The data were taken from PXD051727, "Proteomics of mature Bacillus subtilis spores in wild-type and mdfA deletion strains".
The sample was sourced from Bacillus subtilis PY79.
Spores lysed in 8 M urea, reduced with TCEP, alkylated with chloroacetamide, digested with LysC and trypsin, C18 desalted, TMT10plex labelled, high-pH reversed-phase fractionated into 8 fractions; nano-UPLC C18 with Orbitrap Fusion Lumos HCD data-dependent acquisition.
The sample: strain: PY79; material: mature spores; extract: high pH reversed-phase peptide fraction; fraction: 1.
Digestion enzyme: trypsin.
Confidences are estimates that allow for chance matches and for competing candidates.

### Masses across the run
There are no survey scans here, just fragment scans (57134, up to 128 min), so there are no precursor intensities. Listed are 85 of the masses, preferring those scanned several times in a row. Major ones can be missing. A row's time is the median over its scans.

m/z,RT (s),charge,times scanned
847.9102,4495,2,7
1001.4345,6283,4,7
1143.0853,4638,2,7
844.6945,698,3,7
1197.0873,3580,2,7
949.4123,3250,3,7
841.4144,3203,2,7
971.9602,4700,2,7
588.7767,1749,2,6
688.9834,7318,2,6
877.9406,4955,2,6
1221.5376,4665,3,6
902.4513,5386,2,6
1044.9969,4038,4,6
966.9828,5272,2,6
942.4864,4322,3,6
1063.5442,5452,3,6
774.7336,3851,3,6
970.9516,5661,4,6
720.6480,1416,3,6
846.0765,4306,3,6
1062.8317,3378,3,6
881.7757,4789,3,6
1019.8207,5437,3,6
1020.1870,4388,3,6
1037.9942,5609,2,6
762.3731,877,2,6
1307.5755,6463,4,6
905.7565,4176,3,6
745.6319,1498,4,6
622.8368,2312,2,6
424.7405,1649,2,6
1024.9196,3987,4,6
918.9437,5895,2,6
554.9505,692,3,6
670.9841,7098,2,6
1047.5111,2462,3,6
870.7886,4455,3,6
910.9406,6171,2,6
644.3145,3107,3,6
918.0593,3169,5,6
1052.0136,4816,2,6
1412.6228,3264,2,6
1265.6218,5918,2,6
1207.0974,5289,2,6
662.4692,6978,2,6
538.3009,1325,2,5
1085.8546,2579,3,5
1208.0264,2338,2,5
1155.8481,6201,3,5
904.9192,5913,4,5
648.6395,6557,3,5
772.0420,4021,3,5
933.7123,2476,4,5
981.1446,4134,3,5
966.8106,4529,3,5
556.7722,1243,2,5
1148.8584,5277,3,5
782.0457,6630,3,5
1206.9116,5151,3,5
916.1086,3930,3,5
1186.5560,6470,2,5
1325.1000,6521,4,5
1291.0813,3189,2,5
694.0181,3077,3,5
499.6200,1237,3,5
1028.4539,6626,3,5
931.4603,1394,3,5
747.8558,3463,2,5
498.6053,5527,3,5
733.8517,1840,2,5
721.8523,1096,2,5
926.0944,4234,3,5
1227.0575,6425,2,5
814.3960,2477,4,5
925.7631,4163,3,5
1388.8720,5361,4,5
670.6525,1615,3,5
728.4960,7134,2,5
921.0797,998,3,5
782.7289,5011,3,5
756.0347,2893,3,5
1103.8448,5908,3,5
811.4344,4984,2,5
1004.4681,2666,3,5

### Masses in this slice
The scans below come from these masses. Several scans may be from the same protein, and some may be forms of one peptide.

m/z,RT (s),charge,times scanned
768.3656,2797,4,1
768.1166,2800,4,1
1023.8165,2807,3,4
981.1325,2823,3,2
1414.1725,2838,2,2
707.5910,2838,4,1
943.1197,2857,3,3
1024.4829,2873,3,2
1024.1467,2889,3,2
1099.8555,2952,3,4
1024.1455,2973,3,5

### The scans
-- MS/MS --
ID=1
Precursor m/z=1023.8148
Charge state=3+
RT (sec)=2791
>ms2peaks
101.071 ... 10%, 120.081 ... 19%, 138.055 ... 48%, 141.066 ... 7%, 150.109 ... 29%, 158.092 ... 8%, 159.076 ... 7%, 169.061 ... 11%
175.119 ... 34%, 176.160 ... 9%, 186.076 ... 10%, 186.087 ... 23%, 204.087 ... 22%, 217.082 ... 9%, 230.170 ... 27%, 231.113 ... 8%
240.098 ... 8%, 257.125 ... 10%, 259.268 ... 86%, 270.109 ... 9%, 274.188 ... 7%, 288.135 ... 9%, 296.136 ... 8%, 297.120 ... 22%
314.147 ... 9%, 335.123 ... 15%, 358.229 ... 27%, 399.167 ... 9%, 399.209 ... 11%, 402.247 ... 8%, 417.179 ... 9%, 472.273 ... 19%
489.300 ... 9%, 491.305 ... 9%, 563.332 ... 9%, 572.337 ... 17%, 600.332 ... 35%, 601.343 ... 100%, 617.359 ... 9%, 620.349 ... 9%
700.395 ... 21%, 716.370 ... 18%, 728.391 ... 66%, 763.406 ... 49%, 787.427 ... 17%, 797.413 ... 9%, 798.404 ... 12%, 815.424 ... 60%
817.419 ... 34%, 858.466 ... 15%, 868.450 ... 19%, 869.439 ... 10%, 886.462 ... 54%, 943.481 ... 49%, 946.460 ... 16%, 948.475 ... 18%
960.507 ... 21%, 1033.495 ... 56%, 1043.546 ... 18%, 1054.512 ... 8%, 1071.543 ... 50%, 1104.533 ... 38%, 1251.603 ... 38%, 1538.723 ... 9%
Interpretation: [+229.1629]-QNQQSAGQQGQFGTEFASETDAQQVR (near certain, 99%)
Protein: Small, acid-soluble spore protein gamma-type (sspE, P07784)
Interpreted peaks: [(101.071, "immonium Q"), (120.081, "immonium F"), (141.066, "int SA-H2O"), (158.092, "y1-NH3"), (159.076, "int SA"), (175.119, "y1"), (186.087, "int GQ"), (217.082, "int SE"), (230.170, "cleaved tag"), (257.125, "int QQ"), (274.188, "y2"), (314.147, "int GQQ"), (358.229, "b1"), (402.247, "y3"), (472.273, "b2"), (572.337, "a3"), (600.332, "b3"), (601.343, "y5"), (700.395, "a4"), (716.370, "y6"), (728.391, "b4"), (787.427, "a5"), (797.413, "b5-H2O"), (798.404, "b5-NH3"), (815.424, "b5"), (817.419, "y7"), (858.466, "a6"), (868.450, "b6-H2O"), (869.439, "b6-NH3"), (886.462, "b6"), (943.481, "b7"), (946.460, "y8"), (1033.495, "y9"), (1043.546, "a8"), (1054.512, "b8-NH3"), (1071.543, "b8"), (1104.533, "y10"), (1251.603, "y11"), (1538.723, "y14")]

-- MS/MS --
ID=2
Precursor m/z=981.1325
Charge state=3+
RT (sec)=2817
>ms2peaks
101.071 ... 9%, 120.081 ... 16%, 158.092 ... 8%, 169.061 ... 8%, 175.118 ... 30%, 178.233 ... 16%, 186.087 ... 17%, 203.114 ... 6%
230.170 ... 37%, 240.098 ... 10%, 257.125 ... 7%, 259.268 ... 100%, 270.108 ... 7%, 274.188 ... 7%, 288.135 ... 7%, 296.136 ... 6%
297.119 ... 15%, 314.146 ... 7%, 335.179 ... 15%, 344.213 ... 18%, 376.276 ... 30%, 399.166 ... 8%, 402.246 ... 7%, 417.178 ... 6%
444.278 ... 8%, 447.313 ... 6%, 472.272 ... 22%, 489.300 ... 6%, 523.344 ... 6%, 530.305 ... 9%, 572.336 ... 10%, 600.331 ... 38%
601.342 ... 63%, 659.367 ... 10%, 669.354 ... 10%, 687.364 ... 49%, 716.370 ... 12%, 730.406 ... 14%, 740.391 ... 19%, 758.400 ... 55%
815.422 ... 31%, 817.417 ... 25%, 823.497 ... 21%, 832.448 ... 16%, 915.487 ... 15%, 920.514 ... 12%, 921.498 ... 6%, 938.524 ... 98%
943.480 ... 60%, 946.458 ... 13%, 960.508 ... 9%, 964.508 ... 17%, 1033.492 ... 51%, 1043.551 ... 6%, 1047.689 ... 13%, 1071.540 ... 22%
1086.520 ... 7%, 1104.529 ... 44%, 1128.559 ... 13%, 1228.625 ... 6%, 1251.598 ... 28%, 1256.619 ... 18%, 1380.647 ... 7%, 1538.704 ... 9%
Against scan 1, the neutral mass is about 128.05 Da lighter. Shared peaks include that scan's y5, y6, y7, y8, y9, y10, y11 and y14. Shifted by that mass: that scan's b4 to 600.331 (b3 here), b5 to 687.364 (b4 here), b6 to 758.400 (b5 here), b7 to 815.422 (b6 here), b8 to 943.480 (b7 here).
Interpretation: [+229.1629]-NQQSAGQQGQFGTEFASETDAQQVR (near certain, 99%)
Protein: Small, acid-soluble spore protein gamma-type (sspE, P07784)
Interpreted peaks: [(101.071, "immonium Q"), (120.081, "immonium F"), (158.092, "y1-NH3"), (175.118, "y1"), (186.087, "int GQ"), (230.170, "cleaved tag"), (257.125, "int QQ"), (274.188, "y2"), (314.146, "int GQQ"), (344.213, "b1"), (402.246, "y3"), (444.278, "a2"), (472.272, "b2"), (530.305, "y4"), (572.336, "a3"), (600.331, "b3"), (601.342, "y5"), (659.367, "a4"), (669.354, "b4-H2O"), (687.364, "b4"), (716.370, "y6"), (730.406, "a5"), (740.391, "b5-H2O"), (758.400, "b5"), (815.422, "b6"), (817.417, "y7"), (915.487, "a7"), (943.480, "b7"), (946.458, "y8"), (1033.492, "y9"), (1043.551, "a8"), (1071.540, "b8"), (1086.520, "y10-H2O"), (1104.529, "y10"), (1128.559, "b9"), (1228.625, "a10"), (1251.598, "y11"), (1256.619, "b10"), (1380.647, "y12"), (1538.704, "y14")]

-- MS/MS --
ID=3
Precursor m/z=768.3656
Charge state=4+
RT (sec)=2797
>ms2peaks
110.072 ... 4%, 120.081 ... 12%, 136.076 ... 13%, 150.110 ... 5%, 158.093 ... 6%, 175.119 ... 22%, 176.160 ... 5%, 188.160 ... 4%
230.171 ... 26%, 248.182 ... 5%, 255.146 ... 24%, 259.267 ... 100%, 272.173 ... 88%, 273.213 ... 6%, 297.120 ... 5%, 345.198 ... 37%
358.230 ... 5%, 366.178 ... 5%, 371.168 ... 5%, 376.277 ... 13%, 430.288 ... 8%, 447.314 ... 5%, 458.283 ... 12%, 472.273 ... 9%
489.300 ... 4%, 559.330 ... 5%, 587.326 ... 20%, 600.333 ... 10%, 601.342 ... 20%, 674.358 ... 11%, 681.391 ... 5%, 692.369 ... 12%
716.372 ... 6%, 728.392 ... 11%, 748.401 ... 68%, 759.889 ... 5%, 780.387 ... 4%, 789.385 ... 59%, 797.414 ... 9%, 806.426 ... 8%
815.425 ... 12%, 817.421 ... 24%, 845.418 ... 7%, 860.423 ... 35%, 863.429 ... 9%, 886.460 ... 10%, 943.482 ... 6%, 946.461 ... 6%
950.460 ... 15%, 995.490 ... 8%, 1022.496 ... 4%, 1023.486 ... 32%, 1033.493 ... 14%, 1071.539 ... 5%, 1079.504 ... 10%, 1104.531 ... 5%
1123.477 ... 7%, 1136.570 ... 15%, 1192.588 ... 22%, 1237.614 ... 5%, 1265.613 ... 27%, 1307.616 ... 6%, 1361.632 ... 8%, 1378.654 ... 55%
Interpretation: [+229.1629]-QNQQSAGQQGQFGTEFASETDAQQVR isolated at M+1 (very likely, 95%)
Protein: Small, acid-soluble spore protein gamma-type (sspE, P07784)
Interpreted peaks: [(120.081, "immonium F"), (158.093, "y1-NH3"), (175.119, "y1"), (230.171, "cleaved tag"), (358.230, "b1"), (472.273, "b2"), (600.333, "b3"), (601.342, "y5"), (716.372, "y6"), (728.392, "b4"), (797.414, "b5-H2O"), (815.425, "b5"), (817.421, "y7"), (886.460, "b6"), (943.482, "b7"), (946.461, "y8"), (1033.493, "y9"), (1071.539, "b8"), (1104.531, "y10")]

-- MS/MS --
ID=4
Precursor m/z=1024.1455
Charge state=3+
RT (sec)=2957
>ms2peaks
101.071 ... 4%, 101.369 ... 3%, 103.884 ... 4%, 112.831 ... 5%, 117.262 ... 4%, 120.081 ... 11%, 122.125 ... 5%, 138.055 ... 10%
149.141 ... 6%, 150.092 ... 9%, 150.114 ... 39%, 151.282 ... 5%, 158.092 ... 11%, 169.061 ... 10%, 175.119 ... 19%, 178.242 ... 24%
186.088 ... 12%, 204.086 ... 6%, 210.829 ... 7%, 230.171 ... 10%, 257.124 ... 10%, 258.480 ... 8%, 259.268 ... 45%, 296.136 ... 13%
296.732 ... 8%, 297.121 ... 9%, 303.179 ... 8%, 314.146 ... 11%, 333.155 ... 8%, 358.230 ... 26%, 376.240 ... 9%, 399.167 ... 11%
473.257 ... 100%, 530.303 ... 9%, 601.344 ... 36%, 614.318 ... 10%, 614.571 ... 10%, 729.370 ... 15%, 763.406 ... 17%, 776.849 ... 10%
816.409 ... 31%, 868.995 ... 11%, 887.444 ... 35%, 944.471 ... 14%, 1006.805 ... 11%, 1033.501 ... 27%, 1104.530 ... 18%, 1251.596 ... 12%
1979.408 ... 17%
Against scan 1, the neutral mass is about 0.99 Da heavier. Recurring here: scan 1's b1, y1, y5, y9, y10 and y11. Shifted by that mass: scan 1's b2 to 473.257, b4 to 729.370, b5 to 816.409, b6 to 887.444, b7 to 944.471.
Interpretation: [+229.1629]-QN[+0.9840]QQSAGQQGQFGTEFASETDAQQVR (very likely, 90%)
Protein: Small, acid-soluble spore protein gamma-type (sspE, P07784)
Interpreted peaks: [(101.071, "immonium Q"), (120.081, "immonium F"), (158.092, "y1-NH3"), (175.119, "y1"), (186.088, "int GQ"), (230.171, "cleaved tag"), (257.124, "int QQ"), (314.146, "int GQQ"), (333.155, "int GQF"), (358.230, "b1"), (473.257, "b2"), (530.303, "y4"), (601.344, "y5"), (729.370, "b4"), (816.409, "b5"), (887.444, "b6"), (944.471, "b7"), (1033.501, "y9"), (1104.530, "y10"), (1251.596, "y11")]

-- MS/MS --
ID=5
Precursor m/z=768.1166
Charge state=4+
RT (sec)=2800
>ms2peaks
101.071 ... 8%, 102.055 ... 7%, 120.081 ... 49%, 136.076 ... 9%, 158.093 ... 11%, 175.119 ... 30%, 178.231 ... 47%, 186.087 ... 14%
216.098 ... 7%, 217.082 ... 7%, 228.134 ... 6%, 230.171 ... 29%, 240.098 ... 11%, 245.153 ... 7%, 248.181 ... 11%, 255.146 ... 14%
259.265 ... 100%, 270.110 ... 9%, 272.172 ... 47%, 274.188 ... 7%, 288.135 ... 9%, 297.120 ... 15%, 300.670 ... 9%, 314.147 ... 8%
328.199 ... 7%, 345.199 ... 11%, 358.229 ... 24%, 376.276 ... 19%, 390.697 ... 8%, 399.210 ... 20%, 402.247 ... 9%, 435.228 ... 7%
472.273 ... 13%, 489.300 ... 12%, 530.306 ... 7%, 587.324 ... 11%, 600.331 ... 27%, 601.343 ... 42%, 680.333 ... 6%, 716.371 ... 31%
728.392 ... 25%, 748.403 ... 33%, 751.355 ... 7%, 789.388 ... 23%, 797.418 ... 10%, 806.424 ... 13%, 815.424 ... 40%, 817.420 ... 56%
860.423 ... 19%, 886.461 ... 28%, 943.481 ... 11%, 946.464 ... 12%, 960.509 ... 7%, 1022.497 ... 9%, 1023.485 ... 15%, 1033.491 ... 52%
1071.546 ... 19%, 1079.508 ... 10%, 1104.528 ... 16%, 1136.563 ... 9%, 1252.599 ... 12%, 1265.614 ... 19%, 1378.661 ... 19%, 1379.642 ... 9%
The same neutral mass as scan 1, in a different charge state and at about the same time. The peaks in common include scan 1's y2, y3, y5, y6, y7, y8, y9 and y10.
Interpretation: [+229.1629]-QNQQSAGQQGQFGTEFASETDAQQVR (near certain, 99%)
Protein: Small, acid-soluble spore protein gamma-type (sspE, P07784)
Interpreted peaks: [(101.071, "immonium Q"), (102.055, "immonium E"), (120.081, "immonium F"), (158.093, "y1-NH3"), (175.119, "y1"), (186.087, "int GQ"), (216.098, "int QS"), (217.082, "int SE"), (228.134, "int QV"), (230.171, "cleaved tag"), (274.188, "y2"), (314.147, "int GQQ"), (358.229, "b1"), (402.247, "y3"), (472.273, "b2"), (530.306, "y4"), (600.331, "b3"), (601.343, "y5"), (716.371, "y6"), (728.392, "b4"), (797.418, "b5-H2O"), (815.424, "b5"), (817.420, "y7"), (886.461, "b6"), (943.481, "b7"), (946.464, "y8"), (1033.491, "y9"), (1071.546, "b8"), (1104.528, "y10")]

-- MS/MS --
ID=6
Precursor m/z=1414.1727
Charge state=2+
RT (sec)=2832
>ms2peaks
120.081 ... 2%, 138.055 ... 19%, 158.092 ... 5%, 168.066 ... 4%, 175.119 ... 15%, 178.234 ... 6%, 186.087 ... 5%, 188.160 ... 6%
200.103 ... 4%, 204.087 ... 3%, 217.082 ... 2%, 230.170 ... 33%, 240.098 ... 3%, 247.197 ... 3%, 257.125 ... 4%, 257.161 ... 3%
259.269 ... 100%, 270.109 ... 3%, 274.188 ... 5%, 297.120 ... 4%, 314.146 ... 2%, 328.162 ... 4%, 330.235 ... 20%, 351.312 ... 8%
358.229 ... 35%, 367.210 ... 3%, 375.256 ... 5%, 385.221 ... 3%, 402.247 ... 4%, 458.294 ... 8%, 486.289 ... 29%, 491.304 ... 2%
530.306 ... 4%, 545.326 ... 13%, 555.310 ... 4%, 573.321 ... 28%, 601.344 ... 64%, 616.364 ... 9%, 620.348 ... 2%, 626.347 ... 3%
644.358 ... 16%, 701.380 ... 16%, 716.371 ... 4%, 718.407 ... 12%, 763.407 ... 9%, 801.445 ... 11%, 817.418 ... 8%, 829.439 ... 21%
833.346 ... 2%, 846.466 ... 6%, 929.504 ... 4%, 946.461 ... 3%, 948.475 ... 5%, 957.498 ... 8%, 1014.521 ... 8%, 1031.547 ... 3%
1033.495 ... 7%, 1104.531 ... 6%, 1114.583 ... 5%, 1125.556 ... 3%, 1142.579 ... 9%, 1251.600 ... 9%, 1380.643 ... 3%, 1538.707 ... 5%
Compared with scan 2, this peptide measures about 114.04 Da lighter. Recurring here: that scan's y6, y7, y8, y9, y10, y11, y12 and y14. Moved by the same mass: that scan's b2 to 358.229 (b1 here), b3 to 486.289 (b2 here), b4 to 573.321 (b3 here), b5 to 644.358 (b4 here), b6 to 701.380 (b5 here).
Interpretation: [+229.1629]-QQSAGQQGQFGTEFASETDAQQVR (near certain, 99%)
Protein: Small, acid-soluble spore protein gamma-type (sspE, P07784)
Interpreted peaks: [(120.081, "immonium F"), (158.092, "y1-NH3"), (175.119, "y1"), (186.087, "int GQ"), (200.103, "int AQ"), (217.082, "int SE"), (230.170, "cleaved tag"), (257.125, "int QQ"), (257.161, "y2-NH3"), (274.188, "y2"), (314.146, "int GQQ"), (328.162, "int AQQ"), (330.235, "a1"), (358.229, "b1"), (385.221, "y3-NH3"), (402.247, "y3"), (458.294, "a2"), (486.289, "b2"), (530.306, "y4"), (545.326, "a3"), (555.310, "b3-H2O"), (573.321, "b3"), (601.344, "y5"), (616.364, "a4"), (626.347, "b4-H2O"), (644.358, "b4"), (701.380, "b5"), (716.371, "y6"), (801.445, "a6"), (817.418, "y7"), (829.439, "b6"), (929.504, "a7"), (946.461, "y8"), (957.498, "b7"), (1014.521, "b8"), (1033.495, "y9"), (1104.531, "y10"), (1114.583, "a9"), (1125.556, "b9-NH3"), (1142.579, "b9"), (1251.600, "y11"), (1380.643, "y12"), (1538.707, "y14")]

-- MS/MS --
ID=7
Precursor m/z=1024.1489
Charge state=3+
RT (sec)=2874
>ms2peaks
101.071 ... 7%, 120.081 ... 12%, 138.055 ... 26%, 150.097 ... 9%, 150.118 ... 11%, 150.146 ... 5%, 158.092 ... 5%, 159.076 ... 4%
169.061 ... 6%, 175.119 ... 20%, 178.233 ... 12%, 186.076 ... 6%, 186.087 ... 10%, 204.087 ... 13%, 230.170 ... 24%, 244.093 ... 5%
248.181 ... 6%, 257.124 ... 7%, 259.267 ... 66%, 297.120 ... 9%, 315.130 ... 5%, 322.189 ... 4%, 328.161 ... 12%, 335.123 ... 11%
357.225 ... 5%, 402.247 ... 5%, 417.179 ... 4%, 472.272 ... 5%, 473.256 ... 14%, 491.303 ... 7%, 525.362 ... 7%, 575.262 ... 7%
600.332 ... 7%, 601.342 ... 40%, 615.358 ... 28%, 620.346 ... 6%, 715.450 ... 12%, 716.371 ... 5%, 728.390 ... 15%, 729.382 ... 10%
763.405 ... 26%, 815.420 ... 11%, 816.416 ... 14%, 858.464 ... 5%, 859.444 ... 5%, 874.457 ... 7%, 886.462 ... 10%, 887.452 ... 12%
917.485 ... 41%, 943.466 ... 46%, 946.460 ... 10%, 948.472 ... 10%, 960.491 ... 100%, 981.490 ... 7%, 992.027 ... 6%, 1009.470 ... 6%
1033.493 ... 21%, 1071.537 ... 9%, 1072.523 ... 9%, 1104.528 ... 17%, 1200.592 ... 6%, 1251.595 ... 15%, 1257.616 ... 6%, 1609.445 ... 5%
Interpretation: [+229.1629]-QNQQSAGQ[+0.9840]QGQFGTEFASETDAQQVR (toss-up, 45%) / [+229.1629]-QNQQSAGQQ[+0.9840]GQFGTEFASETDAQQVR (toss-up, 45%)
Protein: Small, acid-soluble spore protein gamma-type (sspE, P07784)
Interpreted peaks (first sequence): [(101.071, "immonium Q"), (120.081, "immonium F"), (158.092, "y1-NH3"), (175.119, "y1"), (230.170, "cleaved tag"), (315.130, "int GQ[+0.9840]Q"), (328.161, "int AQQ"), (402.247, "y3"), (472.272, "b2"), (600.332, "b3"), (601.342, "y5"), (716.371, "y6"), (728.390, "b4"), (815.420, "b5"), (858.464, "a6"), (886.462, "b6"), (946.460, "y8"), (1033.493, "y9"), (1072.523, "b8"), (1104.528, "y10"), (1200.592, "b9"), (1251.595, "y11"), (1257.616, "b10")]

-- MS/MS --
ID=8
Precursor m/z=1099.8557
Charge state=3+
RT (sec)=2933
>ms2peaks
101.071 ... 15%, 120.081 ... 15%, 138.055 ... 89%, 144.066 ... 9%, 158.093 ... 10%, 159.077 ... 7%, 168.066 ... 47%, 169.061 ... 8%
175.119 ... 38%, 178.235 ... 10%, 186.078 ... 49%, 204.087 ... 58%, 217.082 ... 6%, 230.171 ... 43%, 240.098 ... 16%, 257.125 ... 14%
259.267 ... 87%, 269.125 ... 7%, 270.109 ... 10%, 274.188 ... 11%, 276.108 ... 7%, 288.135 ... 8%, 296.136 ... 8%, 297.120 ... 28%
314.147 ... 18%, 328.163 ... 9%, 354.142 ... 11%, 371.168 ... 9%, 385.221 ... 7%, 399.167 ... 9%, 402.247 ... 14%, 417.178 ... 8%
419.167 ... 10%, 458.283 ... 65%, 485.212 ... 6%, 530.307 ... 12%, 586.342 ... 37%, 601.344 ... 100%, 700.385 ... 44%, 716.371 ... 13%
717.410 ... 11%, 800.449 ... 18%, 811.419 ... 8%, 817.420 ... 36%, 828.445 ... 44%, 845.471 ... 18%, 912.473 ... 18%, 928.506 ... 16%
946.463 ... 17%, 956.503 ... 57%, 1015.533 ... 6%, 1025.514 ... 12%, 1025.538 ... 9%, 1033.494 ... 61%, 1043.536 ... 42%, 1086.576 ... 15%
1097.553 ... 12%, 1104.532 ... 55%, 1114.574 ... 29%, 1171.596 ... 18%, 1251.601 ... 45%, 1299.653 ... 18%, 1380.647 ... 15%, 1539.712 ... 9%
Compared with scan 5, this peptide measures about 228.11 Da heavier. The peaks in common include that scan's y3, y4, y5, y6, y7, y8, y9 and y10. Shifted by that mass: scan 5's b1 to 586.342 (b2 here), b2 to 700.385 (b3 here), b3 to 828.445 (b4 here), b4 to 956.503 (b5 here), b5 to 1043.536 (b6 here).
Interpretation: [+229.1629]-K[+100.0160]QNQQSAGQQGQFGTEFASETDAQQVR (very likely, 90%)
Protein: Small, acid-soluble spore protein gamma-type (sspE, P07784)
Interpreted peaks: [(101.071, "immonium Q"), (120.081, "immonium F"), (158.093, "y1-NH3"), (159.077, "int SA"), (175.119, "y1"), (217.082, "int SE"), (230.171, "cleaved tag"), (257.125, "int QQ"), (274.188, "y2"), (314.147, "int GQQ"), (328.163, "int AQQ"), (371.168, "int QNQ"), (385.221, "y3-NH3"), (402.247, "y3"), (458.283, "b1"), (530.307, "y4"), (586.342, "b2"), (601.344, "y5"), (700.385, "b3"), (716.371, "y6"), (800.449, "a4"), (811.419, "b4-NH3"), (817.420, "y7"), (828.445, "b4"), (928.506, "a5"), (946.463, "y8"), (956.503, "b5"), (1033.494, "y9"), (1043.536, "b6"), (1086.576, "a7"), (1097.553, "b7-NH3"), (1104.532, "y10"), (1114.574, "b7"), (1171.596, "b8"), (1251.601, "y11"), (1299.653, "b9"), (1380.647, "y12")]

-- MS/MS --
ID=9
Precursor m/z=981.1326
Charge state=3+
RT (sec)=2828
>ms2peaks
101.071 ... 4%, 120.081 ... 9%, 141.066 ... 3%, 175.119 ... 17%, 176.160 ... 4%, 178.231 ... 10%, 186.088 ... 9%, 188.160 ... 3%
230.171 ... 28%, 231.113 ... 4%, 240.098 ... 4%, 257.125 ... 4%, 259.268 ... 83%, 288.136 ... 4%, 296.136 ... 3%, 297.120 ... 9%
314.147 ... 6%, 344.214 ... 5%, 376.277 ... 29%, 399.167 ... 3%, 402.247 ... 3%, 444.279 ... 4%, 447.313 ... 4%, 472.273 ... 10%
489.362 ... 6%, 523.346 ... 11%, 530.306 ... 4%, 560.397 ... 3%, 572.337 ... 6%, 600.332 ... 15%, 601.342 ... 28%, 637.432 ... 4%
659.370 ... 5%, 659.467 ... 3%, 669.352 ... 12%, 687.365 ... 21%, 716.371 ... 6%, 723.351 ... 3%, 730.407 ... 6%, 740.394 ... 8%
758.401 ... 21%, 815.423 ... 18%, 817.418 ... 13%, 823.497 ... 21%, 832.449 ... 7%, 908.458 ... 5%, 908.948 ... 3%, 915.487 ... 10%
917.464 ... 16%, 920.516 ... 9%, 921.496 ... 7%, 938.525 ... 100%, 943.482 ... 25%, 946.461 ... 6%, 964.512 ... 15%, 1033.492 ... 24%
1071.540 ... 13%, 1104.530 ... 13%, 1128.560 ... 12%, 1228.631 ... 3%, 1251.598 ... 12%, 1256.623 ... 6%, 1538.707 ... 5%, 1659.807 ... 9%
The same precursor as scan 2 and at about the same time. The peaks in common include that scan's y5, y6, y7, y8, y9, y10, y11 and y14.
Interpretation: [+229.1629]-NQQSAGQQGQFGTEFASETDAQQVR (near certain, 99%)
Protein: Small, acid-soluble spore protein gamma-type (sspE, P07784)
Interpreted peaks: [(101.071, "immonium Q"), (120.081, "immonium F"), (175.119, "y1"), (186.088, "int GQ"), (230.171, "cleaved tag"), (257.125, "int QQ"), (314.147, "int GQQ"), (344.214, "b1"), (402.247, "y3"), (444.279, "a2"), (472.273, "b2"), (530.306, "y4"), (572.337, "a3"), (600.332, "b3"), (601.342, "y5"), (659.370, "a4"), (669.352, "b4-H2O"), (687.365, "b4"), (716.371, "y6"), (730.407, "a5"), (740.394, "b5-H2O"), (758.401, "b5"), (815.423, "b6"), (817.418, "y7"), (915.487, "a7"), (943.482, "b7"), (946.461, "y8"), (1033.492, "y9"), (1071.540, "b8"), (1104.530, "y10"), (1128.560, "b9"), (1228.631, "a10"), (1251.598, "y11"), (1256.623, "b10"), (1538.707, "y14")]

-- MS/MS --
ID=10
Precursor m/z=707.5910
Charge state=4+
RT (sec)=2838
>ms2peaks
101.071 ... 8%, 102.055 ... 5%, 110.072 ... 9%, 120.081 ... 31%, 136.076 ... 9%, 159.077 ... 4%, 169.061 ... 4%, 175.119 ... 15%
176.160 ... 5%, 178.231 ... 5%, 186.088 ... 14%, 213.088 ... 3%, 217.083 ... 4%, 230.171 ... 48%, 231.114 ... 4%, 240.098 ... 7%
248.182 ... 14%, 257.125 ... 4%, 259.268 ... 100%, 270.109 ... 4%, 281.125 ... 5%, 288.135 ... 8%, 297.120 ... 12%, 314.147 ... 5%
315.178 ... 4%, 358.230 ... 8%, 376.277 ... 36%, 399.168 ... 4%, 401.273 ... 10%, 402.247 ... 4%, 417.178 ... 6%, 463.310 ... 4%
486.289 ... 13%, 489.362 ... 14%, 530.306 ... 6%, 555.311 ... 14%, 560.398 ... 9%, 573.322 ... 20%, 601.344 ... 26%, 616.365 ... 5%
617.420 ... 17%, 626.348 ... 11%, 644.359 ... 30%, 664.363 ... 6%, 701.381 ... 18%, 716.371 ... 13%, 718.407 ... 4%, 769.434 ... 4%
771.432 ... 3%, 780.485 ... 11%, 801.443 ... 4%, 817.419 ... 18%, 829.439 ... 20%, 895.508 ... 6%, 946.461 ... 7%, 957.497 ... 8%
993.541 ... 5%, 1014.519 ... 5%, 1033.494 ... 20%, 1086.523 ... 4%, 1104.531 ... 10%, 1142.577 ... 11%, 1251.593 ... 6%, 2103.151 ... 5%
Same neutral mass as scan 6, at another charge and at about the same time. Recurring here: scan 6's y4, y5, y6, y7, y8, y9, y10 and y11.
Interpretation: [+229.1629]-QQSAGQQGQFGTEFASETDAQQVR (near certain, 99%)
Protein: Small, acid-soluble spore protein gamma-type (sspE, P07784)
Interpreted peaks: [(101.071, "immonium Q"), (102.055, "immonium E"), (120.081, "immonium F"), (159.077, "int SA"), (175.119, "y1"), (186.088, "int GQ"), (217.083, "int SE"), (230.171, "cleaved tag"), (257.125, "int QQ"), (314.147, "int GQQ"), (358.230, "b1"), (402.247, "y3"), (486.289, "b2"), (530.306, "y4"), (555.311, "b3-H2O"), (573.322, "b3"), (601.344, "y5"), (616.365, "a4"), (626.348, "b4-H2O"), (644.359, "b4"), (701.381, "b5"), (716.371, "y6"), (801.443, "a6"), (817.419, "y7"), (829.439, "b6"), (946.461, "y8"), (957.497, "b7"), (1014.519, "b8"), (1033.494, "y9"), (1086.523, "y10-H2O"), (1104.531, "y10"), (1142.577, "b9"), (1251.593, "y11")]

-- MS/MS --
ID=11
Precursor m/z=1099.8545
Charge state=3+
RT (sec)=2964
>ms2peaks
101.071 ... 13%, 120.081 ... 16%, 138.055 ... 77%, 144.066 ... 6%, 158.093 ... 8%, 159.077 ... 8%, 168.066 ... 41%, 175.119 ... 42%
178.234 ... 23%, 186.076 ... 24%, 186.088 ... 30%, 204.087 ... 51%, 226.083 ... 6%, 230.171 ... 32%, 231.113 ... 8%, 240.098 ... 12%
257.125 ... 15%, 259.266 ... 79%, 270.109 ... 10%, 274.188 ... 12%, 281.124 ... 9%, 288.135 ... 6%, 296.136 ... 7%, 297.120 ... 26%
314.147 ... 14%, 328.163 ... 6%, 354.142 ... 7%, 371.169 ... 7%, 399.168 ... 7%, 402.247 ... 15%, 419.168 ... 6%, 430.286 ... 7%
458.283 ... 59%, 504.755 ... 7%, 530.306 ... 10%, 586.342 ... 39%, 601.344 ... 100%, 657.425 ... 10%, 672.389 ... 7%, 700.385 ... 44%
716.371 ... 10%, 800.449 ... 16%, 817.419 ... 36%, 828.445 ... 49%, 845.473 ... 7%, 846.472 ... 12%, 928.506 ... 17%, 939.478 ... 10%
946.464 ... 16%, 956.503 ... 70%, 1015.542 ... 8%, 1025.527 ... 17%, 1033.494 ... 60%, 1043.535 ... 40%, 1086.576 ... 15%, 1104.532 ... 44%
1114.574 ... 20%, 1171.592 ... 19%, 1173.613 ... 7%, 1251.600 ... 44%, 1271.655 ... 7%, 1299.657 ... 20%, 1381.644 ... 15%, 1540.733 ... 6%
The same precursor as scan 8. The peaks in common include that scan's y4, y5, y6, y7, y8, y9, y10 and y11.
Interpretation: [+229.1629]-K[+100.0160]QNQQSAGQQGQFGTEFASETDAQQVR (very likely, 90%)
Protein: Small, acid-soluble spore protein gamma-type (sspE, P07784)
Interpreted peaks: [(101.071, "immonium Q"), (120.081, "immonium F"), (158.093, "y1-NH3"), (159.077, "int SA"), (175.119, "y1"), (186.088, "int GQ"), (230.171, "cleaved tag"), (257.125, "int QQ"), (274.188, "y2"), (314.147, "int GQQ"), (328.163, "int AQQ"), (371.169, "int QNQ"), (402.247, "y3"), (430.286, "a1"), (458.283, "b1"), (530.306, "y4"), (586.342, "b2"), (601.344, "y5"), (672.389, "a3"), (700.385, "b3"), (716.371, "y6"), (800.449, "a4"), (817.419, "y7"), (828.445, "b4"), (928.506, "a5"), (939.478, "b5-NH3"), (946.464, "y8"), (956.503, "b5"), (1015.542, "a6"), (1025.527, "b6-H2O"), (1033.494, "y9"), (1043.535, "b6"), (1086.576, "a7"), (1104.532, "y10"), (1114.574, "b7"), (1171.592, "b8"), (1251.600, "y11"), (1271.655, "a9"), (1299.657, "b9")]

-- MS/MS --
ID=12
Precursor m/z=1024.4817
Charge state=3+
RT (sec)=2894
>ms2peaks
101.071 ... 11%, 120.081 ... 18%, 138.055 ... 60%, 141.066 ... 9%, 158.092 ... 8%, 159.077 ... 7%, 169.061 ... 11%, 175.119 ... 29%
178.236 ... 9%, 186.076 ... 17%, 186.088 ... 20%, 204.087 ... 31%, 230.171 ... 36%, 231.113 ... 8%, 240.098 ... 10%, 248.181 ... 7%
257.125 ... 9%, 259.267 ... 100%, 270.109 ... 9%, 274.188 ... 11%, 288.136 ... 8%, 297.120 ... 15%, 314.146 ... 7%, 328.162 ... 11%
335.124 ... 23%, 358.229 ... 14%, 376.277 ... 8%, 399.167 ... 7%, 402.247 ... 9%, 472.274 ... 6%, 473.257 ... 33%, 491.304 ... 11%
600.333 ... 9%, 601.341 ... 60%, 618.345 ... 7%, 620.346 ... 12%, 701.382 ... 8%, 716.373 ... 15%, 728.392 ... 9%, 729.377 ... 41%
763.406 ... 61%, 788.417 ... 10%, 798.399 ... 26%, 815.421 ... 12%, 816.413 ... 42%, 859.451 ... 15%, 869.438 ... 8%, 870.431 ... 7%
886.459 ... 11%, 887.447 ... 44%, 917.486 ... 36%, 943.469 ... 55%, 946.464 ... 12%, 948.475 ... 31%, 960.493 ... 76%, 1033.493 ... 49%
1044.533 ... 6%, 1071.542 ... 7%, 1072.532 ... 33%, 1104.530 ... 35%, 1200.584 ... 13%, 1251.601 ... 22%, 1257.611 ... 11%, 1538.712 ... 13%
Interpretation: [+229.1629]-QNQQ[+0.9840]SAGQQGQFGTEFASETDAQQVR isolated at M+1 (very likely, 90%)
Protein: Small, acid-soluble spore protein gamma-type (sspE, P07784)
Interpreted peaks: [(101.071, "immonium Q"), (120.081, "immonium F"), (158.092, "y1-NH3"), (175.119, "y1"), (230.171, "cleaved tag"), (257.125, "int AGQ"), (274.188, "y2"), (314.146, "int GQQ"), (328.162, "int AQQ"), (358.229, "b1"), (402.247, "y3"), (472.274, "b2"), (600.333, "b3"), (601.341, "y5"), (701.382, "a4"), (716.373, "y6"), (729.377, "b4"), (788.417, "a5"), (798.399, "b5-H2O"), (816.413, "b5"), (859.451, "a6"), (869.438, "b6-H2O"), (887.447, "b6"), (946.464, "y8"), (1033.493, "y9"), (1044.533, "a8"), (1072.532, "b8"), (1104.530, "y10"), (1200.584, "b9"), (1251.601, "y11"), (1257.611, "b10"), (1538.712, "y14")]

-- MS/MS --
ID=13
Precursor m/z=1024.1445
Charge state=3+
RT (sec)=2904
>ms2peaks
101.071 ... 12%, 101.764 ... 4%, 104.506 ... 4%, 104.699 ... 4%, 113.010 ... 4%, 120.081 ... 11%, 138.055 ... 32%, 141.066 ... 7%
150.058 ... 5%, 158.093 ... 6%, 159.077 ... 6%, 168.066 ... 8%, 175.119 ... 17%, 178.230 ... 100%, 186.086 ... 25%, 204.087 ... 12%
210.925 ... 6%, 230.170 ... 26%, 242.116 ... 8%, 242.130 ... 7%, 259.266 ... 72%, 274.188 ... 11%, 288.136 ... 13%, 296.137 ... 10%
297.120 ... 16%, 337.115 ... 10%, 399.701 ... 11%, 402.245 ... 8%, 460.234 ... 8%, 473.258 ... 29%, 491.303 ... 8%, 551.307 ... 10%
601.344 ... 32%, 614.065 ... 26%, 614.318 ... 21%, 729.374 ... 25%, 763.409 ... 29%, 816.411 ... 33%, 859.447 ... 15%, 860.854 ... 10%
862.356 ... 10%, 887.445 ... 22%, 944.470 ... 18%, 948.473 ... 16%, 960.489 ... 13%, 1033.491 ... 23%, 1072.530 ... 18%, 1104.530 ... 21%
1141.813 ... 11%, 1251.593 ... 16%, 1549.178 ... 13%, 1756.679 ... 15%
Same precursor as scan 4. The peaks in common include that scan's b5, b6, b7, y1, y5, y9, y10 and y11.
Interpretation: [+229.1629]-QN[+0.9840]QQSAGQQGQFGTEFASETDAQQVR (likely, 75%) / [+229.1629]-Q[+0.9840]NQQSAGQQGQFGTEFASETDAQQVR (long shot, 25%)
Protein: Small, acid-soluble spore protein gamma-type (sspE, P07784)
Interpreted peaks (first sequence): [(101.071, "immonium Q"), (120.081, "immonium F"), (158.093, "y1-NH3"), (175.119, "y1"), (230.170, "cleaved tag"), (274.188, "y2"), (402.245, "y3"), (473.258, "b2"), (601.344, "y5"), (729.374, "b4"), (816.411, "b5"), (859.447, "a6"), (887.445, "b6"), (944.470, "b7"), (1033.491, "y9"), (1072.530, "b8"), (1104.530, "y10"), (1251.593, "y11")]

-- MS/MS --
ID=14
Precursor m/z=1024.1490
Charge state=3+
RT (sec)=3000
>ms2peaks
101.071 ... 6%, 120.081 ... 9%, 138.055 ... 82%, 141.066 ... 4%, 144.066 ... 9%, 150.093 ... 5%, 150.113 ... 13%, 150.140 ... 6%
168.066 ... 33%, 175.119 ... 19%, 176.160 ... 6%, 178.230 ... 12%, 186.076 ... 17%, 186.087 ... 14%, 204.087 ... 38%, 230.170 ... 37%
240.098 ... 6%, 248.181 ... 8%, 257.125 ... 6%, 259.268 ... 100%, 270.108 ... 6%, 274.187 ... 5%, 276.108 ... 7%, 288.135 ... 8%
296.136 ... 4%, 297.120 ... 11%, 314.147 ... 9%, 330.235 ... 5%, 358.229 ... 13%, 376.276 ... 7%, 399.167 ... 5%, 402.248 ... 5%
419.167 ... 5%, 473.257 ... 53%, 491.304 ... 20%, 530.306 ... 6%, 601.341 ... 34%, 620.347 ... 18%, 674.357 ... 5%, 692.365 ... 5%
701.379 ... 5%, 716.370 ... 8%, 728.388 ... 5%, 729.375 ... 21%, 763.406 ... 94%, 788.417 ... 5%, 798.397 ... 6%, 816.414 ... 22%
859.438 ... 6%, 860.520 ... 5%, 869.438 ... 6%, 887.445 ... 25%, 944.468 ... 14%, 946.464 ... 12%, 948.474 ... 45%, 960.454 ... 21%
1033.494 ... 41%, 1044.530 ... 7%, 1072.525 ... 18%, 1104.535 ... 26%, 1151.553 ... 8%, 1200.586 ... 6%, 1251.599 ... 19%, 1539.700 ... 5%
The same precursor as scan 4. Recurring here: that scan's b6, b7, y1, y4, y5, y9, y10 and y11.
Interpretation: [+229.1629]-QN[+0.9840]QQSAGQQGQFGTEFASETDAQQVR (near certain, 98%)
Protein: Small, acid-soluble spore protein gamma-type (sspE, P07784)
Interpreted peaks: [(101.071, "immonium Q"), (120.081, "immonium F"), (175.119, "y1"), (230.170, "cleaved tag"), (257.125, "int AGQ"), (274.187, "y2"), (314.147, "int GQQ"), (330.235, "a1"), (358.229, "b1"), (402.248, "y3"), (473.257, "b2"), (530.306, "y4"), (601.341, "y5"), (701.379, "a4"), (716.370, "y6"), (729.375, "b4"), (788.417, "a5"), (798.397, "b5-H2O"), (816.414, "b5"), (869.438, "b6-H2O"), (887.445, "b6"), (944.468, "b7"), (946.464, "y8"), (1033.494, "y9"), (1044.530, "a8"), (1072.525, "b8"), (1104.535, "y10"), (1200.586, "b9"), (1251.599, "y11")]

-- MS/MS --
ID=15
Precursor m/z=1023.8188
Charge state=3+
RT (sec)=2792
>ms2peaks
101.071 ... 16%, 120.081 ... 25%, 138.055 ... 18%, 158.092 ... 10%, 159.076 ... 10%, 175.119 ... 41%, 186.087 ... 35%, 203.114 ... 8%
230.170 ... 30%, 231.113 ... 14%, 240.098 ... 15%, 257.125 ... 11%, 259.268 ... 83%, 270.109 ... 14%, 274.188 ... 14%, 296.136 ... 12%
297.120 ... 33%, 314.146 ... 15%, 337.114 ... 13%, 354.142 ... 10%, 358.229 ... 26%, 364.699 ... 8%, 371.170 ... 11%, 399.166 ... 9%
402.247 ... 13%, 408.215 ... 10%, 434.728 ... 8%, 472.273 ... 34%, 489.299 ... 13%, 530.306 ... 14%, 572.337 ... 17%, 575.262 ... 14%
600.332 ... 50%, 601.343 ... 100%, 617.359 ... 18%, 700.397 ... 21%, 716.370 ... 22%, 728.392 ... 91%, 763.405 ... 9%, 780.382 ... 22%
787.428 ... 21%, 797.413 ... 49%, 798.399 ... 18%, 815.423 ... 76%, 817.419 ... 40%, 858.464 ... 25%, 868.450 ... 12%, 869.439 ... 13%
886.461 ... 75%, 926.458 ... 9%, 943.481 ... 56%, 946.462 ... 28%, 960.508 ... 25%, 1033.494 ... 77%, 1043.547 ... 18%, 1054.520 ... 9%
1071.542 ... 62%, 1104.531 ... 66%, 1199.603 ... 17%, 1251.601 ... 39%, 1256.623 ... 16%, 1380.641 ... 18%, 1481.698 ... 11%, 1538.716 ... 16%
Same neutral mass as scan 5, in a different charge state and at about the same time. Recurring here: that scan's y3, y4, y5, y6, y7, y8, y9 and y10.
Interpretation: [+229.1629]-QNQQSAGQQGQFGTEFASETDAQQVR (near certain, 99%)
Protein: Small, acid-soluble spore protein gamma-type (sspE, P07784)
Interpreted peaks: [(101.071, "immonium Q"), (120.081, "immonium F"), (158.092, "y1-NH3"), (159.076, "int SA"), (175.119, "y1"), (186.087, "int GQ"), (230.170, "cleaved tag"), (257.125, "int QQ"), (274.188, "y2"), (314.146, "int GQQ"), (358.229, "b1"), (371.170, "int NQQ"), (402.247, "y3"), (472.273, "b2"), (530.306, "y4"), (572.337, "a3"), (600.332, "b3"), (601.343, "y5"), (700.397, "a4"), (716.370, "y6"), (728.392, "b4"), (787.428, "a5"), (797.413, "b5-H2O"), (798.399, "b5-NH3"), (815.423, "b5"), (817.419, "y7"), (858.464, "a6"), (868.450, "b6-H2O"), (869.439, "b6-NH3"), (886.461, "b6"), (926.458, "b7-NH3"), (943.481, "b7"), (946.462, "y8"), (1033.494, "y9"), (1043.547, "a8"), (1054.520, "b8-NH3"), (1071.542, "b8"), (1104.531, "y10"), (1199.603, "b9"), (1251.601, "y11"), (1256.623, "b10"), (1380.641, "y12"), (1481.698, "y13"), (1538.716, "y14")]

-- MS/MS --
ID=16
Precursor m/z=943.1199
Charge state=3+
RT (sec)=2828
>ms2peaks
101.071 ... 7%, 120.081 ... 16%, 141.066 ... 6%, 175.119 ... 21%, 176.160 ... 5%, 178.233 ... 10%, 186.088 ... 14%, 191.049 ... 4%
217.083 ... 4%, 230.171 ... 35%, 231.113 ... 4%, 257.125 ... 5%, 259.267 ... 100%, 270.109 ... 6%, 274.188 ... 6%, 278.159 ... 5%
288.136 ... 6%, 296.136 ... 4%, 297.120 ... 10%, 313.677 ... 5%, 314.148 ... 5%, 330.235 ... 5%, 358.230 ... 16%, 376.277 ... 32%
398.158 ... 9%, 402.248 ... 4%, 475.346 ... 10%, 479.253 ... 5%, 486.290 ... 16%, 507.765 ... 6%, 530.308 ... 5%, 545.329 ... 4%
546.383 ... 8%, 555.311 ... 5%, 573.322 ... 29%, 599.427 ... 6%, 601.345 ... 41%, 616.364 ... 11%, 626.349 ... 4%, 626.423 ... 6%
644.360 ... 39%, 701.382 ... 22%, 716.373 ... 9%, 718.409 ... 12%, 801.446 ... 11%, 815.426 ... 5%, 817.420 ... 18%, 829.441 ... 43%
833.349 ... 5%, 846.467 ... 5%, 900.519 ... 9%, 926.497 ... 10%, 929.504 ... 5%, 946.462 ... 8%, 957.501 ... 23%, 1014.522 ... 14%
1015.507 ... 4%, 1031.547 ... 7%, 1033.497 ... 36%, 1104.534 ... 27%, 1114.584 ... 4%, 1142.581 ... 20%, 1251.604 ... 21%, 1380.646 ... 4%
Same neutral mass as scan 10, in a different charge state and at about the same time. Shared peaks include that scan's y4, y5, y6, y7, y8, y9, y10 and y11.
Interpretation: [+229.1629]-QQSAGQQGQFGTEFASETDAQQVR (near certain, 99%)
Protein: Small, acid-soluble spore protein gamma-type (sspE, P07784)
Interpreted peaks: [(101.071, "immonium Q"), (120.081, "immonium F"), (175.119, "y1"), (186.088, "int GQ"), (217.083, "int SE"), (230.171, "cleaved tag"), (257.125, "int QQ"), (274.188, "y2"), (314.148, "int GQQ"), (330.235, "a1"), (358.230, "b1"), (402.248, "y3"), (486.290, "b2"), (530.308, "y4"), (545.329, "a3"), (555.311, "b3-H2O"), (573.322, "b3"), (601.345, "y5"), (616.364, "a4"), (626.349, "b4-H2O"), (644.360, "b4"), (701.382, "b5"), (716.373, "y6"), (801.446, "a6"), (817.420, "y7"), (829.441, "b6"), (929.504, "a7"), (946.462, "y8"), (957.501, "b7"), (1014.522, "b8"), (1033.497, "y9"), (1104.534, "y10"), (1114.584, "a9"), (1142.581, "b9"), (1251.604, "y11"), (1380.646, "y12")]

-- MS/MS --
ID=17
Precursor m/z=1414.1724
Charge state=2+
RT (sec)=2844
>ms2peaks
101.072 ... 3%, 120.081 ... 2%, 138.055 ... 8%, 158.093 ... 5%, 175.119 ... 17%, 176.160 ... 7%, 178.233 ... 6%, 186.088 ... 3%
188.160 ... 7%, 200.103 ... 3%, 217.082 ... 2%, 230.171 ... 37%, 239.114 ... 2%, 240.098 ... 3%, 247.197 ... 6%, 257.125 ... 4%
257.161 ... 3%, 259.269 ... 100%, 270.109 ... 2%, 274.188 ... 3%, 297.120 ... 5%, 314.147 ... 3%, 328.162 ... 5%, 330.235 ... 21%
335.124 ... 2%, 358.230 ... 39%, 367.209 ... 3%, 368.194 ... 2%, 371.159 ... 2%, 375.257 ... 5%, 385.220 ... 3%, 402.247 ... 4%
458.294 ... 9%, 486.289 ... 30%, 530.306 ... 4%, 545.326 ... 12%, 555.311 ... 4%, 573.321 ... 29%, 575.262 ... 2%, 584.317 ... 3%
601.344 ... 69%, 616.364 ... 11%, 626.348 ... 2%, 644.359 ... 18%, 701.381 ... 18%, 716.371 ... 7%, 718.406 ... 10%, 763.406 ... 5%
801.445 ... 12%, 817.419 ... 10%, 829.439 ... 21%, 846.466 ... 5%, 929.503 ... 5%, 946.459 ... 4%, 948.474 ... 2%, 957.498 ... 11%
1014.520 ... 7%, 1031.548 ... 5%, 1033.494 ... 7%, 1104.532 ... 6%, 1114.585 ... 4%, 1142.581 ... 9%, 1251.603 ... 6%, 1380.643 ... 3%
The same precursor as scan 6 and at about the same time. The peaks in common include that scan's y5, y6, y7, y8, y9, y10, y11 and y12.
Interpretation: [+229.1629]-QQSAGQQGQFGTEFASETDAQQVR (near certain, 99%)
Protein: Small, acid-soluble spore protein gamma-type (sspE, P07784)
Interpreted peaks: [(101.072, "immonium Q"), (120.081, "immonium F"), (158.093, "y1-NH3"), (175.119, "y1"), (186.088, "int GQ"), (200.103, "int AQ"), (217.082, "int SE"), (230.171, "cleaved tag"), (257.125, "int QQ"), (257.161, "y2-NH3"), (274.188, "y2"), (314.147, "int GQQ"), (328.162, "int AQQ"), (330.235, "a1"), (358.230, "b1"), (385.220, "y3-NH3"), (402.247, "y3"), (458.294, "a2"), (486.289, "b2"), (530.306, "y4"), (545.326, "a3"), (555.311, "b3-H2O"), (573.321, "b3"), (584.317, "y5-NH3"), (601.344, "y5"), (616.364, "a4"), (626.348, "b4-H2O"), (644.359, "b4"), (701.381, "b5"), (716.371, "y6"), (801.445, "a6"), (817.419, "y7"), (829.439, "b6"), (929.503, "a7"), (946.459, "y8"), (957.498, "b7"), (1014.520, "b8"), (1033.494, "y9"), (1104.532, "y10"), (1114.585, "a9"), (1142.581, "b9"), (1251.603, "y11"), (1380.643, "y12")]

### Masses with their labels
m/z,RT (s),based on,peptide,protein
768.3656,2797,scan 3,[+229.1629]-QNQQSAGQQGQFGTEFASETDAQQVR isolated at M+1,sspE
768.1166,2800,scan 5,[+229.1629]-QNQQSAGQQGQFGTEFASETDAQQVR,sspE
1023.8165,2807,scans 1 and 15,[+229.1629]-QNQQSAGQQGQFGTEFASETDAQQVR,sspE
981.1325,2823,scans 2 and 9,[+229.1629]-NQQSAGQQGQFGTEFASETDAQQVR,sspE
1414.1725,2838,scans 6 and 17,[+229.1629]-QQSAGQQGQFGTEFASETDAQQVR,sspE
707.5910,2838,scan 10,[+229.1629]-QQSAGQQGQFGTEFASETDAQQVR,sspE
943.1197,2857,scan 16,[+229.1629]-QQSAGQQGQFGTEFASETDAQQVR,sspE
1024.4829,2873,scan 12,[+229.1629]-QNQQ[+0.9840]SAGQQGQFGTEFASETDAQQVR isolated at M+1,sspE
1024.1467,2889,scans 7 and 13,[+229.1629]-QN[+0.9840]QQSAGQQGQFGTEFASETDAQQVR (site uncertain),sspE
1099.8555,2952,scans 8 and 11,[+229.1629]-K[+100.0160]QNQQSAGQQGQFGTEFASETDAQQVR,sspE
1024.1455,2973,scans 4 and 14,[+229.1629]-QN[+0.9840]QQSAGQQGQFGTEFASETDAQQVR,sspE

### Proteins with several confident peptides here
- Scans 1, 2, 3, 4, 5, 6, 7, 8, 9, 10, 11, 12, 13, 14, 15, 16 and 17: 4 peptides of Small, acid-soluble spore protein gamma-type (sspE, P07784). These scans cover residues 44-70 of its 84 residues.